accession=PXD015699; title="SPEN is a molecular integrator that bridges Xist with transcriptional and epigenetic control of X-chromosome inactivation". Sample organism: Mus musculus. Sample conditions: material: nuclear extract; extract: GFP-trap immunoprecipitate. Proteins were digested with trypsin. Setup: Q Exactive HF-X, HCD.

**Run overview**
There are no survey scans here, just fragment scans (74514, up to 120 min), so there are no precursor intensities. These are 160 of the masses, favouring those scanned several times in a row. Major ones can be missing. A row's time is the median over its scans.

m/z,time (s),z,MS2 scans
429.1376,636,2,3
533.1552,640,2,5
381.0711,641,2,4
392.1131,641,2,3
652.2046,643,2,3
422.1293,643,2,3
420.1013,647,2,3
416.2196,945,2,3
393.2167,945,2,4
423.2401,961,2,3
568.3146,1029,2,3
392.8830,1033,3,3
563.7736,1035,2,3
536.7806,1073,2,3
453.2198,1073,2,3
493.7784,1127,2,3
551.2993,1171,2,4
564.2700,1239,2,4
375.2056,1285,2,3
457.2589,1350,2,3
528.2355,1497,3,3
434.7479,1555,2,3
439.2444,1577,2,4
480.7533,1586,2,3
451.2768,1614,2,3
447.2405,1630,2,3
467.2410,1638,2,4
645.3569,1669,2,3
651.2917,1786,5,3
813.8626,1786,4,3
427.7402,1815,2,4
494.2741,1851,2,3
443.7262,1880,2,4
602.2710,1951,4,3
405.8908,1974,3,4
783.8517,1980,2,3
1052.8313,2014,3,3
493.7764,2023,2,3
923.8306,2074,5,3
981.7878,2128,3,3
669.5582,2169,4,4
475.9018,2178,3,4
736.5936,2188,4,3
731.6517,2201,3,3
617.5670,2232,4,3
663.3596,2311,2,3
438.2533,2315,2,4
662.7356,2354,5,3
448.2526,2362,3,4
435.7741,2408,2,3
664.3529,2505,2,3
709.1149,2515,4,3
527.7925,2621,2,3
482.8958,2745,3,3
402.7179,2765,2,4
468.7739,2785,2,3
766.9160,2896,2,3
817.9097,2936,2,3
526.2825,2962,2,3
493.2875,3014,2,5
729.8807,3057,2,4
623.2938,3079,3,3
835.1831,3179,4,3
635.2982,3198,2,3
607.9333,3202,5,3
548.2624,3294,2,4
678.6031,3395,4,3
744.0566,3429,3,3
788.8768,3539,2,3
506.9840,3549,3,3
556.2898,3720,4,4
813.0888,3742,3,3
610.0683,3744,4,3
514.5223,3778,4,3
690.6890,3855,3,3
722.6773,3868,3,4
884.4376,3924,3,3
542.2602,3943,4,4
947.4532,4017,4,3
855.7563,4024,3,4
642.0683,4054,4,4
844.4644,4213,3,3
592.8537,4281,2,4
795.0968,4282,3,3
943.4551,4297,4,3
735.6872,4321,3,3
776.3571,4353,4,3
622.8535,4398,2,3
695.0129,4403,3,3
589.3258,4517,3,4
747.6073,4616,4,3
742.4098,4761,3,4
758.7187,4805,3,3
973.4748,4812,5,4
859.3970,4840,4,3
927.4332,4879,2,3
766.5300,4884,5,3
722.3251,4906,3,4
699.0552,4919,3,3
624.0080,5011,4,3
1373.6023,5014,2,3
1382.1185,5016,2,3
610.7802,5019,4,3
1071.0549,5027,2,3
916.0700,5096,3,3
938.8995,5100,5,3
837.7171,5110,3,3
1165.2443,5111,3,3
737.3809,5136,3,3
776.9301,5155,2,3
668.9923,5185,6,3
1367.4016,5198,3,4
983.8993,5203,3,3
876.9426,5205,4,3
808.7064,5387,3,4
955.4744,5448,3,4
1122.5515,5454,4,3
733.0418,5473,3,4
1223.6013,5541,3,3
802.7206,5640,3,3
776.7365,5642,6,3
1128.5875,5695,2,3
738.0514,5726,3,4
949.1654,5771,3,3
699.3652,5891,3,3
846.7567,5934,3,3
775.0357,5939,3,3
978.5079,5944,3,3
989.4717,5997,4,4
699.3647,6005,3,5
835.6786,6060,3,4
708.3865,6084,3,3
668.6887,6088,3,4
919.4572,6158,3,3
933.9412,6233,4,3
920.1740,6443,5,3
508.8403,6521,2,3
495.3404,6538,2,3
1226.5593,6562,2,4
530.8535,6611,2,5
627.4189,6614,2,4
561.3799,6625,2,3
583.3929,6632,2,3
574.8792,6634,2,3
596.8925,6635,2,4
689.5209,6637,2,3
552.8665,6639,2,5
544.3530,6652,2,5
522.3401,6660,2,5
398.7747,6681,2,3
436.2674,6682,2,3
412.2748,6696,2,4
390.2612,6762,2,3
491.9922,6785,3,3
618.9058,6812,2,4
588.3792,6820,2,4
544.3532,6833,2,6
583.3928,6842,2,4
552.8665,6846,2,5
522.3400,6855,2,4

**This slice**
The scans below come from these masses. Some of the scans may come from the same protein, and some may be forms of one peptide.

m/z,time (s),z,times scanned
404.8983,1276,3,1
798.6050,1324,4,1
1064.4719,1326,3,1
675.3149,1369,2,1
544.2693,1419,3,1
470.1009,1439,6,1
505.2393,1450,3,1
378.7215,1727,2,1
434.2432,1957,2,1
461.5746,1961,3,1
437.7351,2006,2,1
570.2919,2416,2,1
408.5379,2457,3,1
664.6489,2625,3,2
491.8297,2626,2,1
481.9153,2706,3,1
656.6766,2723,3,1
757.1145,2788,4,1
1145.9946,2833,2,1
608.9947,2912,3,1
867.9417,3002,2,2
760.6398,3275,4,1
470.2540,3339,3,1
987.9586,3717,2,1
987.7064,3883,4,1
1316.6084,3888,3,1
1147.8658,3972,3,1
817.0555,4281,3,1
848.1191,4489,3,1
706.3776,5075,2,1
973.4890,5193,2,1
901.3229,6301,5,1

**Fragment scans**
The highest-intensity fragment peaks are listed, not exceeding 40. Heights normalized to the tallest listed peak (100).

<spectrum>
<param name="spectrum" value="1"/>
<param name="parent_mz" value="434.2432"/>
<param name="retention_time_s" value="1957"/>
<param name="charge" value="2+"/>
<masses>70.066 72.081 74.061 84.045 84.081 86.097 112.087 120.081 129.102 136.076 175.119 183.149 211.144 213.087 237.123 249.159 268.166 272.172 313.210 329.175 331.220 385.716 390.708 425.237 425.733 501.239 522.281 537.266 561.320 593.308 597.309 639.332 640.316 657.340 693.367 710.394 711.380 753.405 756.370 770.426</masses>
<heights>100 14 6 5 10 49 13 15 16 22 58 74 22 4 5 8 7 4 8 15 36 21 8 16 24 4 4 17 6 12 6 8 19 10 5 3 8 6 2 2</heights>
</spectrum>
Potential peptides: no peptide assigned

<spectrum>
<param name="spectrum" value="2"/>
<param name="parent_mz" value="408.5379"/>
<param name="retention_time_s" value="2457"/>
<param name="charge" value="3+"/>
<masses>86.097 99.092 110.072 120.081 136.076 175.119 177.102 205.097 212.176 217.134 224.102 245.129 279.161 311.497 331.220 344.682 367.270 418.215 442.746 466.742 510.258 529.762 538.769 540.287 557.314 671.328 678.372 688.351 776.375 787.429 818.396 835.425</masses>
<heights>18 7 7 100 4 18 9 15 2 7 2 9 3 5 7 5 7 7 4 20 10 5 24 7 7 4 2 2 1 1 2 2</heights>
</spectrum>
Potential peptides:
1) FGSPFMPERR (secure)
From: Histone-lysine N-methyltransferase SETD5 (Setd5, Q5XJV7)
Annotated peaks: 175.119: y(1), 331.220: y(2), 557.314: y(4), 279.161: y(4)++, 688.351: y(5), 344.682: y(5)++, 835.425: y(6), 418.215: y(6)++, 466.742: y(7)++, 311.497: y(7)+++, 510.258: y(8)++, 538.769: y(9)++, 205.097: b(2), 540.287: y(4)-NH3, 671.328: y(5)-NH3, 818.396: y(6)-NH3, 529.762: y(9)-H2O++, 177.102: a(2), 217.134: internal-PF-CO, 245.129: internal-PF, 120.081: Imm-F

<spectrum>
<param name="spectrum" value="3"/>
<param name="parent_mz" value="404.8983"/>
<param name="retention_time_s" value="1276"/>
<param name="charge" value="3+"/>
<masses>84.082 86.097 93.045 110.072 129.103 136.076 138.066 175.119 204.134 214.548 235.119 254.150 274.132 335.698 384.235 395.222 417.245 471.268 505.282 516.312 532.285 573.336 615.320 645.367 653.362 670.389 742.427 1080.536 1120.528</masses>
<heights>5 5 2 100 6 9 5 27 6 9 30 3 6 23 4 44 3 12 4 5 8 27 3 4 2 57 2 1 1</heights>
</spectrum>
Potential peptides:
1) RLNSPIGRDGK (probable)
From: DNA-directed RNA polymerase II subunit RPB2 (Polr2b, Q8CFI7)
Annotated peaks: 204.134: y(2), 532.285: y(5), 645.367: y(6), 742.427: y(7), 384.235: b(3), 471.268: b(4), 505.282: b(9)++, 129.103: y(1)-H2O, 84.082: Imm-K-NH3, 86.097: Imm-L/I
Apparently also in the isolation window: HPGVLER (2+, m/z 404.23): 175.119: y(1), 235.119: b(2), 417.245: y(3), 516.312: y(4), 573.336: y(5), 670.389: y(6)

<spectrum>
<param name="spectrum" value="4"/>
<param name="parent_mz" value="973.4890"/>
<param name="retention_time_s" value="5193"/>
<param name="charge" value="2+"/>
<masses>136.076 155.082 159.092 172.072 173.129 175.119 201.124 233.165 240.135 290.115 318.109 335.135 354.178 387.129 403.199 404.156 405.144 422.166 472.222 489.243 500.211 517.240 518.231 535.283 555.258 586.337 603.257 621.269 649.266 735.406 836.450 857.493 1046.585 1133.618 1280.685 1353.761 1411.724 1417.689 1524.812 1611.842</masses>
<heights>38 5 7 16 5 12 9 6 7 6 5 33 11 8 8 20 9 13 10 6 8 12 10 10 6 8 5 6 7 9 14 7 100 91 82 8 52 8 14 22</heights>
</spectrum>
Potential peptides:
1) NGYSLMFSPITSLTTASR (secure)
From: Histone-lysine N-methyltransferase SETD5 (Setd5, Q5XJV7)
Annotated peaks: 175.119: y(1), 535.283: y(5), 735.406: y(7), 836.450: y(8), 1046.585: y(10), 1133.618: y(11), 1280.685: y(12), 1411.724: y(13), 1524.812: y(14), 1611.842: y(15), 172.072: b(2), 335.135: b(3), 422.166: b(4), 318.109: b(3)-NH3, 404.156: b(4)-H2O, 405.144: b(4)-NH3, 517.240: b(5)-H2O, 518.231: b(5)-NH3, 649.266: b(6)-NH3, 173.129: internal-SL-CO, 201.124: internal-SL, 136.076: Imm-Y

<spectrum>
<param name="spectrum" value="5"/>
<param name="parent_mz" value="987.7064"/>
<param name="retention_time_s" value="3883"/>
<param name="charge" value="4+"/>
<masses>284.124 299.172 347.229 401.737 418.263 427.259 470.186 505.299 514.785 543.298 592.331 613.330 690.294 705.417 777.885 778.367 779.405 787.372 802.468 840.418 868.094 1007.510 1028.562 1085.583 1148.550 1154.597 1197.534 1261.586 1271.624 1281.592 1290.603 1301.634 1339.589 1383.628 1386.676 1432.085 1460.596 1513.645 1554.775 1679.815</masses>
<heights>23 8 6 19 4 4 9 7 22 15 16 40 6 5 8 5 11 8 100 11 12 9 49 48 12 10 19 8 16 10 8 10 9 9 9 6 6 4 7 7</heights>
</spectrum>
Potential peptides:
1) VAQKGEPS(+79.97)PTWESNITEKESDPADGEGPEPLSSALSK (favoured)
2) VAQKGEPSPTWES(+79.97)NITEKESDPADGEGPEPLSSALSK (outside chance)
The fragments leave the site open.
From: Histone-lysine N-methyltransferase SETD5 (Setd5, Q5XJV7), if the peptide is right
Annotated peaks under the best match: 347.229: y(3), 418.263: y(4), 505.299: y(5), 592.331: y(6), 705.417: y(7), 802.468: y(8), 401.737: y(8)++, 1028.562: y(10), 514.785: y(10)++, 1085.583: y(11), 543.298: y(11)++, 1386.676: y(14), 1554.775: y(16), 777.885: y(16)++, 299.172: b(3), 613.330: b(6), 1197.534: b(21)++, 779.405: b(8)-H3PO4, 1460.596: b(13)-NH3, 1148.550: b(21)-H3PO4++, 284.124: internal-GEP, 470.186: internal-PADGE

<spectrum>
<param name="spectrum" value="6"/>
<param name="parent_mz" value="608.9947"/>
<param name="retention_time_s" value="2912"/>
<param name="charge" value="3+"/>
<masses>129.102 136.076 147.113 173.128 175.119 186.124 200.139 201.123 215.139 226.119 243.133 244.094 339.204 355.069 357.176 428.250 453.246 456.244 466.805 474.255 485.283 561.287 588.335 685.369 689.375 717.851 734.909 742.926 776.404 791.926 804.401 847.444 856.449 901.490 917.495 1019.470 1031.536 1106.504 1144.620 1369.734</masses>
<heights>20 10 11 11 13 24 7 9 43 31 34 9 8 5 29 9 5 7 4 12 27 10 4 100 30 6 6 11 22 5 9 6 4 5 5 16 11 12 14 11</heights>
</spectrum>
Potential peptides:
1) LENVPQLNLDKSPTEK (secure)
From: Poly(ADP-ribose) glycohydrolase (Parg, O88622)
Annotated peaks: 147.113: y(1), 474.255: y(4), 561.287: y(5), 689.375: y(6), 804.401: y(7), 917.495: y(8), 1031.536: y(9), 1144.620: y(10), 1369.734: y(12), 685.369: y(12)++, 734.909: y(13)++, 791.926: y(14)++, 856.449: y(15)++, 243.133: b(2), 357.176: b(3), 456.244: b(4), 129.102: y(1)-H2O, 847.444: y(15)-H2O++, 215.139: a(2), 428.250: a(4), 226.119: internal-PQ, 244.094: internal-EN, 339.204: internal-PQL, 453.246: internal-PQLN

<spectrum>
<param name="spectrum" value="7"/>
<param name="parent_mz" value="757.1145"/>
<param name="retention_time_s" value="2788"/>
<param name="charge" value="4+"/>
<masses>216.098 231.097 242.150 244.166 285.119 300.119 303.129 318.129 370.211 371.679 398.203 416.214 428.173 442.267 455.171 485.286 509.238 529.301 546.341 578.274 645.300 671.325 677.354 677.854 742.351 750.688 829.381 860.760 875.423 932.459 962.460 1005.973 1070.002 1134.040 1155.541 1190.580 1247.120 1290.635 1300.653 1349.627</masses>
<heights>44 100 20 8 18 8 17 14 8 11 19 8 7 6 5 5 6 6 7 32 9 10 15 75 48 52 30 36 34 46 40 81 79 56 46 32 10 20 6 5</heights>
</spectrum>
Potential peptides:
1) TESQSLLQQSSSPFRGHPTQSPGYSYR (secure)
From: Histone-lysine N-methyltransferase SETD5 (Setd5, Q5XJV7)
Annotated peaks: 645.300: y(5), 742.351: y(6), 371.679: y(6)++, 829.381: y(7), 1155.541: y(10), 578.274: y(10)++, 1349.627: y(12), 875.423: y(15)++, 962.460: y(17)++, 1005.973: y(18)++, 1070.002: y(19)++, 1134.040: y(20)++, 1190.580: y(21)++, 1247.120: y(22)++, 1290.635: y(23)++, 860.760: y(23)+++, 932.459: y(25)+++, 231.097: b(2), 318.129: b(3), 300.119: b(3)-H2O, 428.173: b(4)-H2O, 216.098: internal-SQ, 242.150: internal-LQ, 285.119: internal-SQS-H2O, 303.129: internal-SQS, 370.211: internal-LQQ, 416.214: internal-SQSL, 442.267: internal-QSLL

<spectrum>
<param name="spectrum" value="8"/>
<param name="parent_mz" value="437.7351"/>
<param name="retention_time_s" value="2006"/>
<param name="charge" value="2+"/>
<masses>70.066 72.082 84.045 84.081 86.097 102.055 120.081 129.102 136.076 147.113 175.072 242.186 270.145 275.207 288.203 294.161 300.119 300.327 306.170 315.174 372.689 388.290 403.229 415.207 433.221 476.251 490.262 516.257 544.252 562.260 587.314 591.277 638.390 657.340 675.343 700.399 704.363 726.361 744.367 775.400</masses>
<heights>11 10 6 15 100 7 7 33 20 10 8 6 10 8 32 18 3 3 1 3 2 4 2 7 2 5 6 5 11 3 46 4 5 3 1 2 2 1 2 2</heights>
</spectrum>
Potential peptides:
1) SSLPSDLR (secure)
From: Histone-lysine N-methyltransferase SETD5 (Setd5, Q5XJV7)
Annotated peaks: 288.203: y(2), 403.229: y(3), 490.262: y(4), 587.314: y(5), 294.161: y(5)++, 700.399: y(6), 175.072: b(2), 270.145: b(3)-H2O, 300.119: internal-PSD, 70.066: Imm-P, 86.097: Imm-L/I

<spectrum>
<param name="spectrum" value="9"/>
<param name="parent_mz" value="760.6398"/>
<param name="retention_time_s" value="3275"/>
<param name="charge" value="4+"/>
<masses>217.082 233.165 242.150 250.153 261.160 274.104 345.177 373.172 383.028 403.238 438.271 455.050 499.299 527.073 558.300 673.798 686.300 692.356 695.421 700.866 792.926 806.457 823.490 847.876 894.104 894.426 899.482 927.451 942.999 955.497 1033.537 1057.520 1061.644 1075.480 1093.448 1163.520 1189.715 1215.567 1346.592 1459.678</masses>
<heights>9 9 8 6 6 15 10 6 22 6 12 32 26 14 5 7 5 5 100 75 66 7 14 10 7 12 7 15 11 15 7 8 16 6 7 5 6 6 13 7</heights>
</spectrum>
Potential peptides:
1) TAAPESEVSSPVSNVAIPSTPQSTGVNTRR (uncertain)
From: Histone-lysine N-methyltransferase SETD5 (Setd5, Q5XJV7), if the peptide is right
Annotated peaks: 558.300: y(10)++, 700.866: y(13)++, 792.926: y(15)++, 899.482: y(17)++, 942.999: y(18)++, 686.300: b(7), 692.356: y(13)-NH3++, 345.177: internal-STGV
Apparently also in the isolation window: SEGVGTCSEKDPGVLQPVPLGGR (3+, m/z 761.39): 217.082: b(2), 274.104: b(3), 373.172: b(4), 499.299: y(5), 695.421: y(7), 1093.448: b(11), 1346.592: b(14), 1459.678: b(15)

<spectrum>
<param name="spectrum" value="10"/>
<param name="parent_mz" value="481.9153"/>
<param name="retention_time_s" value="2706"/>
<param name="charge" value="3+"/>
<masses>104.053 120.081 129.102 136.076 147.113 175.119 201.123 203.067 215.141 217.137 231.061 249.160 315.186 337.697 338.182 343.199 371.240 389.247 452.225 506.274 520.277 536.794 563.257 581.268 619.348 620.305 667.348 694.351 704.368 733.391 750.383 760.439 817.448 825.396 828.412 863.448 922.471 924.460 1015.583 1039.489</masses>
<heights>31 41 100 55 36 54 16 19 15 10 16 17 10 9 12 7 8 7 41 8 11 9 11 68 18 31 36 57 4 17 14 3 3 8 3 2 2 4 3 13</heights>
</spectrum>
Potential peptides:
1) LYKDVMLENYR (secure)
From: Zinc finger protein 936 (Zfp936, Q3ULA8)
Annotated peaks: 175.119: y(1), 338.182: y(2), 452.225: y(3), 581.268: y(4), 694.351: y(5), 825.396: y(6), 924.460: y(7), 1039.489: y(8), 520.277: b(4), 619.348: b(5), 750.383: b(6), 563.257: y(4)-H2O, 249.160: a(2), 343.199: internal-KDV, 104.053: Imm-M, 136.076: Imm-Y

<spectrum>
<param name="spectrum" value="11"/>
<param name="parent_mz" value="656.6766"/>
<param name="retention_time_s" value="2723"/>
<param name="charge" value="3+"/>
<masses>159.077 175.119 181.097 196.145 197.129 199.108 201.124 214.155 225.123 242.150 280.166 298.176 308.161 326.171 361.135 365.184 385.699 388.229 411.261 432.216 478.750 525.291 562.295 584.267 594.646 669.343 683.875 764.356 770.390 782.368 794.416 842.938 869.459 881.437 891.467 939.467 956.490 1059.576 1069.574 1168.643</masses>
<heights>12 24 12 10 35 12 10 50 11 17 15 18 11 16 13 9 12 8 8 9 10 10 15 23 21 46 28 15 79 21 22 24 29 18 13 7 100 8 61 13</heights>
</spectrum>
Potential peptides:
1) QLTGSDPTVISVTGSHVNR (secure)
From: Histone-lysine N-methyltransferase SETD5 (Setd5, Q5XJV7)
Annotated peaks: 175.119: y(1), 388.229: y(3), 525.291: y(4), 669.343: y(6), 770.390: y(7), 385.699: y(7)++, 869.459: y(8), 956.490: y(9), 478.750: y(9)++, 1069.574: y(10), 1168.643: y(11), 683.875: y(13)++, 242.150: b(2), 939.467: y(9)-NH3, 225.123: b(2)-NH3, 326.171: b(3)-NH3, 584.267: b(6)-H2O, 782.368: b(8)-H2O, 881.437: b(9)-H2O, 214.155: a(2), 159.077: internal-TG, 181.097: internal-PT-H2O, 199.108: internal-PT, 201.124: internal-TV, 280.166: internal-PTV-H2O, 298.176: internal-PTV, 361.135: internal-TGSD, 411.261: internal-PTVI

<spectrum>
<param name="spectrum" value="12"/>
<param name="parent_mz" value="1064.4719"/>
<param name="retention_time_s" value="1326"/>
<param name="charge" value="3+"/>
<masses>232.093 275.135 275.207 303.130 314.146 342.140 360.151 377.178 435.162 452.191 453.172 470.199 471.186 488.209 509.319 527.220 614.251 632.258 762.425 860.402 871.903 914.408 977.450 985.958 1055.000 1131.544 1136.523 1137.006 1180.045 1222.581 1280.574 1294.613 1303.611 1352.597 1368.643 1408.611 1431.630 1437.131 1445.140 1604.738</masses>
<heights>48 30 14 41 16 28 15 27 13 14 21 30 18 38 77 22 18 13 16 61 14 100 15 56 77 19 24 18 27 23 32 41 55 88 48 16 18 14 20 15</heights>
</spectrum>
Potential peptides:
1) SSGAGQGSSNSVSDTGAHGVQGSSAGTPSS(+79.97)PHKK (favoured)
2) SSGAGQGSSNSVSDTGAHGVQGSSAGTPS(+79.97)SPHKK (outside chance)
The fragments leave the site open.
From: Histone-lysine N-methyltransferase SETD5 (Setd5, Q5XJV7)
Annotated peaks under the best match: 275.207: y(2), 509.319: y(4), 860.402: y(7), 1604.738: y(16), 985.958: y(20)++, 1136.523: y(23)++, 1180.045: y(24)++, 1280.574: y(26)++, 1352.597: y(28)++, 1445.140: y(30)++, 232.093: b(3), 303.130: b(4), 360.151: b(5), 488.209: b(6), 632.258: b(8), 762.425: y(7)-H3PO4, 1431.630: y(14)-NH3, 977.450: y(20)-NH3++, 1303.611: y(28)-H3PO4++, 342.140: b(5)-H2O, 470.199: b(6)-H2O, 471.186: b(6)-NH3, 527.220: b(7)-H2O, 614.251: b(8)-H2O, 275.135: a(4), 314.146: internal-GAGQ

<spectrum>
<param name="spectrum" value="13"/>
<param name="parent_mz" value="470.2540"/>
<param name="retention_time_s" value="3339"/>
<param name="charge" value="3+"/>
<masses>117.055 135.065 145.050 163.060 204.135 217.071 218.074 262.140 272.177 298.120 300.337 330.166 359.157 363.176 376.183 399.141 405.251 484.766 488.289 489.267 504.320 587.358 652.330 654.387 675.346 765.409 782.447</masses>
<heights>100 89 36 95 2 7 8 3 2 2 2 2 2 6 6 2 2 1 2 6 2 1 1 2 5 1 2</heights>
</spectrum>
Potential peptides:
1) KYLVTEWLNDK (probable)
From: Histone-lysine N-methyltransferase SETD5 (Setd5, Q5XJV7)
Annotated peaks: 262.140: y(2), 376.183: y(3), 489.267: y(4), 675.346: y(5), 405.251: b(3), 504.320: b(4), 359.157: y(3)-NH3, 587.358: b(5)-H2O

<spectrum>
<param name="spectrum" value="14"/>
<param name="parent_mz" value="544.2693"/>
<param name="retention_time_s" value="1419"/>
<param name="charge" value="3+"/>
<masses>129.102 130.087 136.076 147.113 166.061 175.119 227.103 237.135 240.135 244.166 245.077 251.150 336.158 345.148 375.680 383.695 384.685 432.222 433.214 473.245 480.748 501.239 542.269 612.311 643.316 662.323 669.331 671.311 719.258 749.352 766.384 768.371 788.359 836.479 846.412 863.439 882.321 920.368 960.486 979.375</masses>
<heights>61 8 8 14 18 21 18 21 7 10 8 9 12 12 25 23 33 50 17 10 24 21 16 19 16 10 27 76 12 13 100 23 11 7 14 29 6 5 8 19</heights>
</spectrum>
Potential peptides:
1) FDPINYLGEYLMR (uncertain)
2) DKNDYLPLYSSSTK (outside chance)
More than one peptide fits the precursor and some of the fragments.
From: EF-hand calcium-binding domain-containing protein 5 (Efcab5, A0JP43), if the peptide is right
Annotated peaks under the best match: 175.119: y(1), 768.371: y(6), 384.685: y(6)++, 473.245: b(4), 863.439: b(7), 375.680: y(6)-H2O++, 432.222: y(7)-H2O++, 846.412: b(7)-NH3, 136.076: Imm-Y

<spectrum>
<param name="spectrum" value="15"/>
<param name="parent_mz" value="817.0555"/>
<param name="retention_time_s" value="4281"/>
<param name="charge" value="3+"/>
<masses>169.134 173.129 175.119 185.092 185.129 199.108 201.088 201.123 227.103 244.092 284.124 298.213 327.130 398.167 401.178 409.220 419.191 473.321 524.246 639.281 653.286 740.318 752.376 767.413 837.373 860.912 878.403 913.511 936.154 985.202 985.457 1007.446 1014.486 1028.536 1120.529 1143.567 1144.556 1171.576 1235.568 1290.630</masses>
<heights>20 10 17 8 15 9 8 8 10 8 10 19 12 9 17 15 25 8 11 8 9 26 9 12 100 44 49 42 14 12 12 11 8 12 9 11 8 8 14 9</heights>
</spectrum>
Potential peptides:
1) ENTAEALPEGFFDDPEVDAKVR (probable)
From: Zinc finger protein 830 (Znf830, Q8R1N0)
Annotated peaks: 175.119: y(1), 473.321: y(4), 913.511: y(8), 1028.536: y(9), 1143.567: y(10), 1290.630: y(11), 860.912: y(15)++, 244.092: b(2), 327.130: b(3)-H2O, 398.167: b(4)-H2O, 284.124: internal-PEG

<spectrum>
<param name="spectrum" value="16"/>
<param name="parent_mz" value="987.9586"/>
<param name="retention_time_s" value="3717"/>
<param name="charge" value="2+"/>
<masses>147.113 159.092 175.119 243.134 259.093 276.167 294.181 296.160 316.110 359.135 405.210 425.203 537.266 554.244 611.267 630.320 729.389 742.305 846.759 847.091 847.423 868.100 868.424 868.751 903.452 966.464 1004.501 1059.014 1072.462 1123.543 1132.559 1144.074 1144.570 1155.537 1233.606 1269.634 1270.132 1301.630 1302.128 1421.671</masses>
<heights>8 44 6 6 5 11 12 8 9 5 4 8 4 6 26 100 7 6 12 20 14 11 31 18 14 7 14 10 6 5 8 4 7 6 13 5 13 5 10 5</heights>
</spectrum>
Potential peptides:
1) (-17.03)-QALEEGMTQTSSVPQETR (secure)
From: Histone-lysine N-methyltransferase SETD5 (Setd5, Q5XJV7)
Annotated peaks: 175.119: y(1), 276.167: y(2), 405.210: y(3), 630.320: y(5), 729.389: y(6), 903.452: y(8), 1004.501: y(9), 1132.559: y(10), 1233.606: y(11), 1421.671: y(13), 296.160: b(3), 425.203: b(4), 554.244: b(5), 611.267: b(6), 742.305: b(7), 1072.462: b(10), 243.134: internal-LE, 259.093: internal-EE

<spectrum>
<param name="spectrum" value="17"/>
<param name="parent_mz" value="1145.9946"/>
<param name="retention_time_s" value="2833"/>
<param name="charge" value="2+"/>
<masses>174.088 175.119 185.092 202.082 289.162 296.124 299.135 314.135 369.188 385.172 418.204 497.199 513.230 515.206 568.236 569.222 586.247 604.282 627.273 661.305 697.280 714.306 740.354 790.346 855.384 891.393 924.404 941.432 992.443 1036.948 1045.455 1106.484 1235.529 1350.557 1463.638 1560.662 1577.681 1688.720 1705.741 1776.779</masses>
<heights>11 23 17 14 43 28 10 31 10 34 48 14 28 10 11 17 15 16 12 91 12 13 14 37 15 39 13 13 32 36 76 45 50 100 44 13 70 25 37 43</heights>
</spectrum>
Potential peptides:
1) NSPSEAQNLDENTTEGWENR (secure)
From: Histone-lysine N-methyltransferase SETD5 (Setd5, Q5XJV7)
Annotated peaks: 175.119: y(1), 289.162: y(2), 418.204: y(3), 604.282: y(4), 661.305: y(5), 790.346: y(6), 891.393: y(7), 992.443: y(8), 1106.484: y(9), 1235.529: y(10), 1350.557: y(11), 1463.638: y(12), 1577.681: y(13), 1705.741: y(14), 1776.779: y(15), 1045.455: y(18)++, 202.082: b(2), 299.135: b(3), 515.206: b(5), 586.247: b(6), 714.306: b(7), 941.432: b(9), 1560.662: y(13)-NH3, 1688.720: y(14)-NH3, 1036.948: y(18)-NH3++, 497.199: b(5)-H2O, 568.236: b(6)-H2O, 569.222: b(6)-NH3, 697.280: b(7)-NH3, 924.404: b(9)-NH3, 174.088: a(2), 185.092: internal-SP, 296.124: internal-PSE-H2O, 314.135: internal-PSE, 385.172: internal-PSEA, 513.230: internal-PSEAQ, 627.273: internal-PSEAQN

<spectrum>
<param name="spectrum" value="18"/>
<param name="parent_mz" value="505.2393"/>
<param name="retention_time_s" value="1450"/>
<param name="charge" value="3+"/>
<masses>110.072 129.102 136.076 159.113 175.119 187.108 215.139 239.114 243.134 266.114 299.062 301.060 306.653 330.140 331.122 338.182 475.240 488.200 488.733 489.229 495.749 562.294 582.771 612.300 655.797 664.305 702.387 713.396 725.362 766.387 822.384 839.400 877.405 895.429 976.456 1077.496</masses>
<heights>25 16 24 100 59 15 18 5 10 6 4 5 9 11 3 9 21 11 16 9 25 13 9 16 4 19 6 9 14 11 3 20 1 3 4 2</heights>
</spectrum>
Potential peptides:
1) SVYSTHNYGTTQR (secure)
From: Histone-lysine N-methyltransferase SETD5 (Setd5, Q5XJV7)
Annotated peaks: 175.119: y(1), 562.294: y(5), 725.362: y(6), 839.400: y(7), 976.456: y(8), 488.733: y(8)++, 582.771: y(10)++, 664.305: y(11)++, 187.108: b(2), 655.797: y(11)-NH3++, 159.113: a(2), 239.114: internal-TH, 110.072: Imm-H, 136.076: Imm-Y

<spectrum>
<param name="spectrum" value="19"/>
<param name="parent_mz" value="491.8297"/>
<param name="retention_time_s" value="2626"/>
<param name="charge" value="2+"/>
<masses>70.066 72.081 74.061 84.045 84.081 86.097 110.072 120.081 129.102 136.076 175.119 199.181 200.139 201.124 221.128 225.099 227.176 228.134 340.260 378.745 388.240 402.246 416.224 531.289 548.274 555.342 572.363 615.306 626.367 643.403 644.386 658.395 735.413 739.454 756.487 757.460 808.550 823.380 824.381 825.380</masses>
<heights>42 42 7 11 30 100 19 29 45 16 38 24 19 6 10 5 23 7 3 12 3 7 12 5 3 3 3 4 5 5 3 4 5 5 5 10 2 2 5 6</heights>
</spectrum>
Potential peptides:
1) LLLAALGRR (secure)
From: DNA-directed RNA polymerase II subunit RPB2 (Polr2b, Q8CFI7)
Annotated peaks: 175.119: y(1), 388.240: y(3), 572.363: y(5), 643.403: y(6), 756.487: y(7), 378.745: y(7)++, 227.176: b(2), 340.260: b(3), 555.342: y(5)-NH3, 626.367: y(6)-NH3, 739.454: y(7)-NH3, 199.181: a(2), 86.097: Imm-L/I

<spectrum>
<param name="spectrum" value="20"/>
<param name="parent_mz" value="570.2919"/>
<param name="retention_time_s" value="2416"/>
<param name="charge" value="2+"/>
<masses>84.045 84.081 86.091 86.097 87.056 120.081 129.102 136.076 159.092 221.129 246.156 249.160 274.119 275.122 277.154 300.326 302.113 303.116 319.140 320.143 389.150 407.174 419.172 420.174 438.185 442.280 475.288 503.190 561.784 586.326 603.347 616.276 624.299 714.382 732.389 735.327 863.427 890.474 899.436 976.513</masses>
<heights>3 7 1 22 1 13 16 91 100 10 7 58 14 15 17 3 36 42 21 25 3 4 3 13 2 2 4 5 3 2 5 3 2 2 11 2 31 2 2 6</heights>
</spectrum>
Potential peptides:
1) YLMEQNITK (secure)
From: Histone-lysine N-methyltransferase SETD5 (Setd5, Q5XJV7)
Annotated peaks: 475.288: y(4), 603.347: y(5), 732.389: y(6), 863.427: y(7), 976.513: y(8), 277.154: b(2), 129.102: y(1)-H2O, 586.326: y(5)-NH3, 714.382: y(6)-H2O, 249.160: a(2), 561.784: p-NH3++, 389.150: internal-MEQ, 503.190: internal-MEQN, 84.045: Imm-E-H2O, 84.081: Imm-K-NH3, 86.097: Imm-L/I, 87.056: Imm-N, 136.076: Imm-Y

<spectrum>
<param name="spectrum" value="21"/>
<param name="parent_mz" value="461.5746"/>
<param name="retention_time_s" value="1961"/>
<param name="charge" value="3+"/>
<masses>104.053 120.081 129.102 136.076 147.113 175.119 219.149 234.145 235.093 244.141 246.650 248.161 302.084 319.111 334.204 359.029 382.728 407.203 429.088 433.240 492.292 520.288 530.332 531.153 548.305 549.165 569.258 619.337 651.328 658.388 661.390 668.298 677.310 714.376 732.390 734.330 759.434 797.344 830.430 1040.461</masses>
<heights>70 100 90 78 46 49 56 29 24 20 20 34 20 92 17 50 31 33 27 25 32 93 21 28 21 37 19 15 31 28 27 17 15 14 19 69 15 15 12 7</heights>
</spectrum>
Potential peptides:
1) SRYLMEQNITK (secure)
From: Histone-lysine N-methyltransferase SETD5 (Setd5, Q5XJV7)
Annotated peaks: 147.113: y(1), 248.161: y(2), 732.390: y(6), 244.141: b(2), 407.203: b(3), 520.288: b(4), 651.328: b(5), 129.102: y(1)-H2O, 714.376: y(6)-H2O, 492.292: a(4), 104.053: Imm-M, 136.076: Imm-Y

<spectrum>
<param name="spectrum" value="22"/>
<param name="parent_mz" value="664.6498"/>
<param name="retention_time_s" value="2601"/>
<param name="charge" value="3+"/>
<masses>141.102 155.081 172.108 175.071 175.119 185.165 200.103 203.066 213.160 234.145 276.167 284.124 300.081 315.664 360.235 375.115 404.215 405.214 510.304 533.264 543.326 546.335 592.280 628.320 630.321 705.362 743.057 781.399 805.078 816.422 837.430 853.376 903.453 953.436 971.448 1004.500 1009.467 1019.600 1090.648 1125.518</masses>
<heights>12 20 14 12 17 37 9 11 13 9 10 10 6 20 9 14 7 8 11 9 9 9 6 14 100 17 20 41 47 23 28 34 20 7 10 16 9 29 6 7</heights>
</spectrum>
Compared with scan 16, this peptide measures about 17.02 Da heavier. Shared peaks include that scan's y(1), y(2), y(5), y(8) and y(9).
Potential peptides:
1) QALEEGMTQTSSVPQETR (secure)
From: Histone-lysine N-methyltransferase SETD5 (Setd5, Q5XJV7)
Annotated peaks: 175.119: y(1), 276.167: y(2), 533.264: y(4), 630.321: y(5), 315.664: y(5)++, 816.422: y(7), 903.453: y(8), 1004.500: y(9), 200.103: b(2), 172.108: a(2)

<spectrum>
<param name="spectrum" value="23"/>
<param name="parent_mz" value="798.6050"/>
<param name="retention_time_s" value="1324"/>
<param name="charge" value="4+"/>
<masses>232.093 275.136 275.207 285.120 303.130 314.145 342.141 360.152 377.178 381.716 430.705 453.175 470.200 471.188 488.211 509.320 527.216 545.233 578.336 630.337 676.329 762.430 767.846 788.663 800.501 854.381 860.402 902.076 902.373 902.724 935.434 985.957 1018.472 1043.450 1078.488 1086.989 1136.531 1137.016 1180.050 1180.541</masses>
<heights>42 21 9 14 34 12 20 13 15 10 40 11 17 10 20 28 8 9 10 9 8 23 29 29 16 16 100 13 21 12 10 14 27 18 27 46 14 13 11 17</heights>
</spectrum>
Potential peptides:
1) SSGAGQGSSNSVSDTGAHGVQGSSAGTPSS(+79.97)PHKK (probable)
From: Histone-lysine N-methyltransferase SETD5 (Setd5, Q5XJV7)
Annotated peaks: 275.207: y(2), 509.320: y(4), 860.402: y(7), 430.705: y(7)++, 1018.472: y(9), 935.434: y(19)++, 985.957: y(20)++, 1086.989: y(22)++, 1136.531: y(23)++, 902.076: y(28)+++, 232.093: b(3), 303.130: b(4), 360.152: b(5), 488.211: b(6), 545.233: b(7), 578.336: y(5)-H3PO4, 762.430: y(7)-H3PO4, 381.716: y(7)-H3PO4++, 285.120: b(4)-H2O, 342.141: b(5)-H2O, 470.200: b(6)-H2O, 471.188: b(6)-NH3, 527.216: b(7)-H2O, 275.136: a(4), 314.145: internal-GAGQ

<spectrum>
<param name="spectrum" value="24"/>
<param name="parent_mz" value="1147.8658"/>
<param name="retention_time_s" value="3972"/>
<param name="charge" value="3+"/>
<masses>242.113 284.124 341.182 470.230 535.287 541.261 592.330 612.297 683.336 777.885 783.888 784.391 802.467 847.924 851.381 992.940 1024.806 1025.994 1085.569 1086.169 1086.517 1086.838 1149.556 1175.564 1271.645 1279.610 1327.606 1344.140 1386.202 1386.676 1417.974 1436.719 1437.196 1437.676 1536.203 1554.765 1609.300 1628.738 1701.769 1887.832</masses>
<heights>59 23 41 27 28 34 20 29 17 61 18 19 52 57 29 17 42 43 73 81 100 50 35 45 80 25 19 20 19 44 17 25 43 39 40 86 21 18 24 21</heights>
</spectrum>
Potential peptides:
1) GEPSPTWESNITEKESDPADGEGPEPLSSALSK (probable)
From: Histone-lysine N-methyltransferase SETD5 (Setd5, Q5XJV7)
Annotated peaks: 592.330: y(6), 802.467: y(8), 1271.645: y(13), 1386.676: y(14), 1554.765: y(16), 777.885: y(16)++, 1279.610: y(25)++, 1344.140: y(26)++, 284.124: b(3), 1887.832: b(17), 992.940: b(18)++

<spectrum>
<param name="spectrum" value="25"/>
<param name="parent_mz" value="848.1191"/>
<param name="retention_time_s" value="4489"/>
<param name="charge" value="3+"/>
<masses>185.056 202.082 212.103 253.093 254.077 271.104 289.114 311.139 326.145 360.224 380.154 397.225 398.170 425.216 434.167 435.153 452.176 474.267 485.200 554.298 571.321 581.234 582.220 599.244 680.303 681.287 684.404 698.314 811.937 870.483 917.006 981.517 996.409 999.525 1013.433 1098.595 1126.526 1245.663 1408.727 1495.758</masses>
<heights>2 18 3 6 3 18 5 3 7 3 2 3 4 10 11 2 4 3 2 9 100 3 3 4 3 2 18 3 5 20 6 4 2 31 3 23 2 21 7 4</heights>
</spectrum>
Potential peptides:
1) NPNAAELPLPPPPSFPTIGAETRR (uncertain)
From: Histone-lysine N-methyltransferase SETD5 (Setd5, Q5XJV7), if the peptide is right
Annotated peaks: 811.937: y(15)++, 917.006: y(17)++, 212.103: b(2), 326.145: b(3), 380.154: b(4)-NH3, 999.525: b(10)-H2O
Apparently also in the isolation window: NSSYFVEWIPNNVK (2+, m/z 848.92): 202.082: b(2), 289.114: b(3), 360.224: y(3), 452.176: b(4), 474.267: y(4), 571.321: y(5), 599.244: b(5), 684.404: y(6), 698.314: b(6), 870.483: y(7), 1013.433: b(8), 1098.595: y(9), 1126.526: b(9), 1245.663: y(10), 1408.727: y(11), 1495.758: y(12)

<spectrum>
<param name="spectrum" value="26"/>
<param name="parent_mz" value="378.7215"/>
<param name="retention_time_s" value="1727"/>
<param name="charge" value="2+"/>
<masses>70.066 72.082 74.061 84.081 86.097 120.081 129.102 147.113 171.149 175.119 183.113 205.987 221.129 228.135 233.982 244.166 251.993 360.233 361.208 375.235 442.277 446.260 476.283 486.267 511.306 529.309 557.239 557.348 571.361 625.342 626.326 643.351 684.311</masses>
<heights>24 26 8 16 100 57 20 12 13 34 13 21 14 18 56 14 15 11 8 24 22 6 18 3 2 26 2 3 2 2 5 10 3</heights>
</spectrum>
Potential peptides:
1) LNSPIGR (probable)
From: DNA-directed RNA polymerase II subunit RPB2 (Polr2b, Q8CFI7)
Annotated peaks: 175.119: y(1), 442.277: y(4), 529.309: y(5), 643.351: y(6), 228.135: b(2), 625.342: y(6)-H2O, 626.326: y(6)-NH3, 70.066: Imm-P, 86.097: Imm-L/I

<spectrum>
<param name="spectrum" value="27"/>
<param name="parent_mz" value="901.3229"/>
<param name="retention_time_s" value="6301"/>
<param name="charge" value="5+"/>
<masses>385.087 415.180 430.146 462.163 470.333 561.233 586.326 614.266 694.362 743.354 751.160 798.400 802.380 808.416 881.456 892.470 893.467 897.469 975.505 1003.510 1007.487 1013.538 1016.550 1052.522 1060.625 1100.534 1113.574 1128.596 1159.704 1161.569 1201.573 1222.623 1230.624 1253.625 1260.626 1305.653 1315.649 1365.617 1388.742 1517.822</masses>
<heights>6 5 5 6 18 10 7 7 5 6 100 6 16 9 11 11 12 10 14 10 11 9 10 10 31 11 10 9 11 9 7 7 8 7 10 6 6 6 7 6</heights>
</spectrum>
Potential peptides: no confident match

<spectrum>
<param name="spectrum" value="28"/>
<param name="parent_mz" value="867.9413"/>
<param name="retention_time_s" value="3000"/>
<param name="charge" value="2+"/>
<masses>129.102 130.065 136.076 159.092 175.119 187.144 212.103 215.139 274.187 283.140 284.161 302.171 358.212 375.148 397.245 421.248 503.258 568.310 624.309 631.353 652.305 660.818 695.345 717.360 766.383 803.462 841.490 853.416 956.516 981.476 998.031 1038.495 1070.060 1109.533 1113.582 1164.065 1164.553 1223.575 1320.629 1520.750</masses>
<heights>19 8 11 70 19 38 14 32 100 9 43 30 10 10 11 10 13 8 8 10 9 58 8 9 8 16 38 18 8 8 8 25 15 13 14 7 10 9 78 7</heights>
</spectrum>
Potential peptides:
1) TISLPNAGQSAAYQASR (secure)
From: Histone-lysine N-methyltransferase SETD5 (Setd5, Q5XJV7)
Annotated peaks: 175.119: y(1), 624.309: y(5), 695.345: y(6), 766.383: y(7), 853.416: y(8), 981.476: y(9), 1038.495: y(10), 1109.533: y(11), 1223.575: y(12), 1320.629: y(13), 660.818: y(13)++, 717.360: y(14)++, 1520.750: y(15), 215.139: b(2), 302.171: b(3), 652.305: y(13)-NH3++, 284.161: b(3)-H2O, 397.245: b(4)-H2O, 187.144: a(2), 212.103: internal-PN, 283.140: internal-PNA, 136.076: Imm-Y

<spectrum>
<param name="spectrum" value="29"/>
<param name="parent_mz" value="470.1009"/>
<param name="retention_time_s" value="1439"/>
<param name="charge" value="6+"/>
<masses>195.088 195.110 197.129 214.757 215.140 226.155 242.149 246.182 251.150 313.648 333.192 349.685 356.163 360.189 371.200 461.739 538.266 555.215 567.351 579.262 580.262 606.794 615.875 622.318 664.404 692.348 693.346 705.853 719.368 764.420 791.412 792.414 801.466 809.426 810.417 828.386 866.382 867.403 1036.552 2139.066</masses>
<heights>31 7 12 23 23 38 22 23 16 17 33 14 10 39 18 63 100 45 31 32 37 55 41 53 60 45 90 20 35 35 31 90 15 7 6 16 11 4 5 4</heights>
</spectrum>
Potential peptides:
1) SSHAGDVAAEKPIPKPPPAKPSRPRPK (uncertain)
From: Histone-lysine N-methyltransferase SETD5 (Setd5, Q5XJV7), if the peptide is right
Annotated peaks: 567.351: y(10)++, 615.875: y(11)++, 664.404: y(12)++, 555.215: b(6), 226.155: y(2)-H2O

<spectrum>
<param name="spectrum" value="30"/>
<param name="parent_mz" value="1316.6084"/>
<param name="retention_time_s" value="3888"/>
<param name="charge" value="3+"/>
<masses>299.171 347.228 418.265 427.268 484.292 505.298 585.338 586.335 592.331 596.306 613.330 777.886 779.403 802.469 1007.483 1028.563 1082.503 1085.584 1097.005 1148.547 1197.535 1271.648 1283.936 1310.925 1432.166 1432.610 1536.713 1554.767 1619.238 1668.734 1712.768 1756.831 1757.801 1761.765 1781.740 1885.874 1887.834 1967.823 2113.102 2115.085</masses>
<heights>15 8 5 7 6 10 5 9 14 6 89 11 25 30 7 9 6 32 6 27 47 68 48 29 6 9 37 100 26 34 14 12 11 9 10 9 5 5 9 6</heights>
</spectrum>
Against scan 24, the neutral mass is about 506.23 Da heavier. Shared peaks include that scan's y(6), y(8), y(13), y(16) and y(16)++.
Potential peptides:
1) VAQKGEPS(+79.97)PTWESNITEKESDPADGEGPEPLSSALSK (favoured)
2) VAQKGEPSPTWES(+79.97)NITEKESDPADGEGPEPLSSALSK (outside chance)
The fragments leave the site open.
From: Histone-lysine N-methyltransferase SETD5 (Setd5, Q5XJV7), if the peptide is right
Annotated peaks under the best match: 347.228: y(3), 418.265: y(4), 505.298: y(5), 592.331: y(6), 802.469: y(8), 1028.563: y(10), 1085.584: y(11), 1271.648: y(13), 1554.767: y(16), 777.886: y(16)++, 1756.831: y(18), 1885.874: y(19), 1007.483: y(20)++, 299.171: b(3), 427.268: b(4), 484.292: b(5), 613.330: b(6), 1197.535: b(21)++, 596.306: b(6)-NH3, 779.403: b(8)-H3PO4, 1148.547: b(21)-H3PO4++, 585.338: a(6), 1283.936: p-H3PO4+++, 1310.925: p-NH3+++

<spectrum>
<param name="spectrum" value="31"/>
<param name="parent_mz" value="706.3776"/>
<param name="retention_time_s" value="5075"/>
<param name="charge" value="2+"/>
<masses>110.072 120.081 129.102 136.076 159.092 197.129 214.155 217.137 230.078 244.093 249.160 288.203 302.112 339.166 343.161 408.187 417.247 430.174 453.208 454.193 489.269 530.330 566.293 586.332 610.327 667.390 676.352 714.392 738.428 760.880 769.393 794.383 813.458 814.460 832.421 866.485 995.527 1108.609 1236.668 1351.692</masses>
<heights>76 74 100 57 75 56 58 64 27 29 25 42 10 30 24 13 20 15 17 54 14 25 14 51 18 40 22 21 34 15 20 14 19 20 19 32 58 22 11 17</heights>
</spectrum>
Potential peptides: none found

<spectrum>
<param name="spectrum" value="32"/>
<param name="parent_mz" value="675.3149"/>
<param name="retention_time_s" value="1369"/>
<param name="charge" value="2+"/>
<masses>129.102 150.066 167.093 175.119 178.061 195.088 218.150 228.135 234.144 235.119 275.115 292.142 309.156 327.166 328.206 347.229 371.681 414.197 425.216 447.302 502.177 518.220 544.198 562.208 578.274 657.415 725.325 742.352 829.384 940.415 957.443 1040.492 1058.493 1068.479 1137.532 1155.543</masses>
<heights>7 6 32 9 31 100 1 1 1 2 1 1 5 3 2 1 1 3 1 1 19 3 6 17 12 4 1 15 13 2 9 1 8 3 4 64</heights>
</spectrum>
Compared with scan 7, this peptide measures about 1675.81 Da lighter. Recurring here: that scan's y(6), y(6)++, y(7), y(10) and y(10)++.
Potential peptides:
1) GHPTQSPGYSYR (secure)
From: Histone-lysine N-methyltransferase SETD5 (Setd5, Q5XJV7)
Annotated peaks: 175.119: y(1), 425.216: y(3), 742.352: y(6), 371.681: y(6)++, 829.384: y(7), 957.443: y(8), 1058.493: y(9), 1155.543: y(10), 578.274: y(10)++, 195.088: b(2), 292.142: b(3), 725.325: y(6)-NH3, 940.415: y(8)-NH3, 1040.492: y(9)-H2O, 1137.532: y(10)-H2O, 167.093: a(2), 235.119: internal-HP, 309.156: internal-PTQ-H2O, 327.166: internal-PTQ, 414.197: internal-PTQS

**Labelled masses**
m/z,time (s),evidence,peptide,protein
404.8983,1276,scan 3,RLNSPIGRDGK,Polr2b
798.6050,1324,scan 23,SSGAGQGSSNSVSDTGAHGVQGSSAGTPSS(+79.97)PHKK,Setd5
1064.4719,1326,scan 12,SSGAGQGSSNSVSDTGAHGVQGSSAGTPSS(+79.97)PHKK (site uncertain),Setd5
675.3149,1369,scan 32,GHPTQSPGYSYR,Setd5
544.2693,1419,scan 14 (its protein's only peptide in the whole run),FDPINYLGEYLMR (only a guess),"Efcab5, if the peptide is right (rests on one peptide)"
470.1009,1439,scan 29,SSHAGDVAAEKPIPKPPPAKPSRPRPK (uncertain),"Setd5, if the peptide is right"
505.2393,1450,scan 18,SVYSTHNYGTTQR,Setd5
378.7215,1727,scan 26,LNSPIGR,Polr2b
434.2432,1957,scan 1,no label,-
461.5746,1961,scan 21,SRYLMEQNITK,Setd5
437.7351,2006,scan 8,SSLPSDLR,Setd5
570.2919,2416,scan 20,YLMEQNITK,Setd5
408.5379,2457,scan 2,FGSPFMPERR,Setd5
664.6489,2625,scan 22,QALEEGMTQTSSVPQETR,Setd5
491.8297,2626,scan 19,LLLAALGRR,Polr2b
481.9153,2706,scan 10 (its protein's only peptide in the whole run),LYKDVMLENYR,Zfp936 (rests on one peptide)
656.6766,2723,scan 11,QLTGSDPTVISVTGSHVNR,Setd5
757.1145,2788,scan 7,TESQSLLQQSSSPFRGHPTQSPGYSYR,Setd5
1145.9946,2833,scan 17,NSPSEAQNLDENTTEGWENR,Setd5
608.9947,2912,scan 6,LENVPQLNLDKSPTEK,Parg
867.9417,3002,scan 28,TISLPNAGQSAAYQASR,Setd5
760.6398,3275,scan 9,TAAPESEVSSPVSNVAIPSTPQSTGVNTRR (uncertain),"Setd5, if the peptide is right"
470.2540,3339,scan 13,KYLVTEWLNDK,Setd5
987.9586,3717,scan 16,(-17.03)-QALEEGMTQTSSVPQETR,Setd5
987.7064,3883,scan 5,VAQKGEPS(+79.97)PTWESNITEKESDPADGEGPEPLSSALSK (uncertain),"Setd5, if the peptide is right"
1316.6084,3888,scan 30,VAQKGEPS(+79.97)PTWESNITEKESDPADGEGPEPLSSALSK (uncertain),"Setd5, if the peptide is right"
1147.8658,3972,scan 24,GEPSPTWESNITEKESDPADGEGPEPLSSALSK,Setd5
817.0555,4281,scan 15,ENTAEALPEGFFDDPEVDAKVR,Znf830
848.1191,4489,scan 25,NPNAAELPLPPPPSFPTIGAETRR (uncertain),"Setd5, if the peptide is right"
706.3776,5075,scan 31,no label,-
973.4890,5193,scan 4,NGYSLMFSPITSLTTASR,Setd5
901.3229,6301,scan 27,no label,-

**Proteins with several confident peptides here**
- Scans 2, 4, 7, 8, 11, 12, 13, 16, 17, 18, 20, 21, 22, 23, 24, 28 and 32: 15 peptides of Histone-lysine N-methyltransferase SETD5 (Setd5, Q5XJV7). These scans cover residues 38-50, 190-209, 673-691, 701-711, 758-767, 787-804, 836-846, 883-900, 1095-1128, 1194-1226, 1248-1274 and 1379-1403 of its 1441 residues. Scans 5, 9, 25, 29 and 30 may belong here too.
- Scans 3, 19 and 26: 3 peptides of DNA-directed RNA polymerase II subunit RPB2 (Polr2b, Q8CFI7). These scans cover residues 372-380 and 484-494 of its 1174 residues.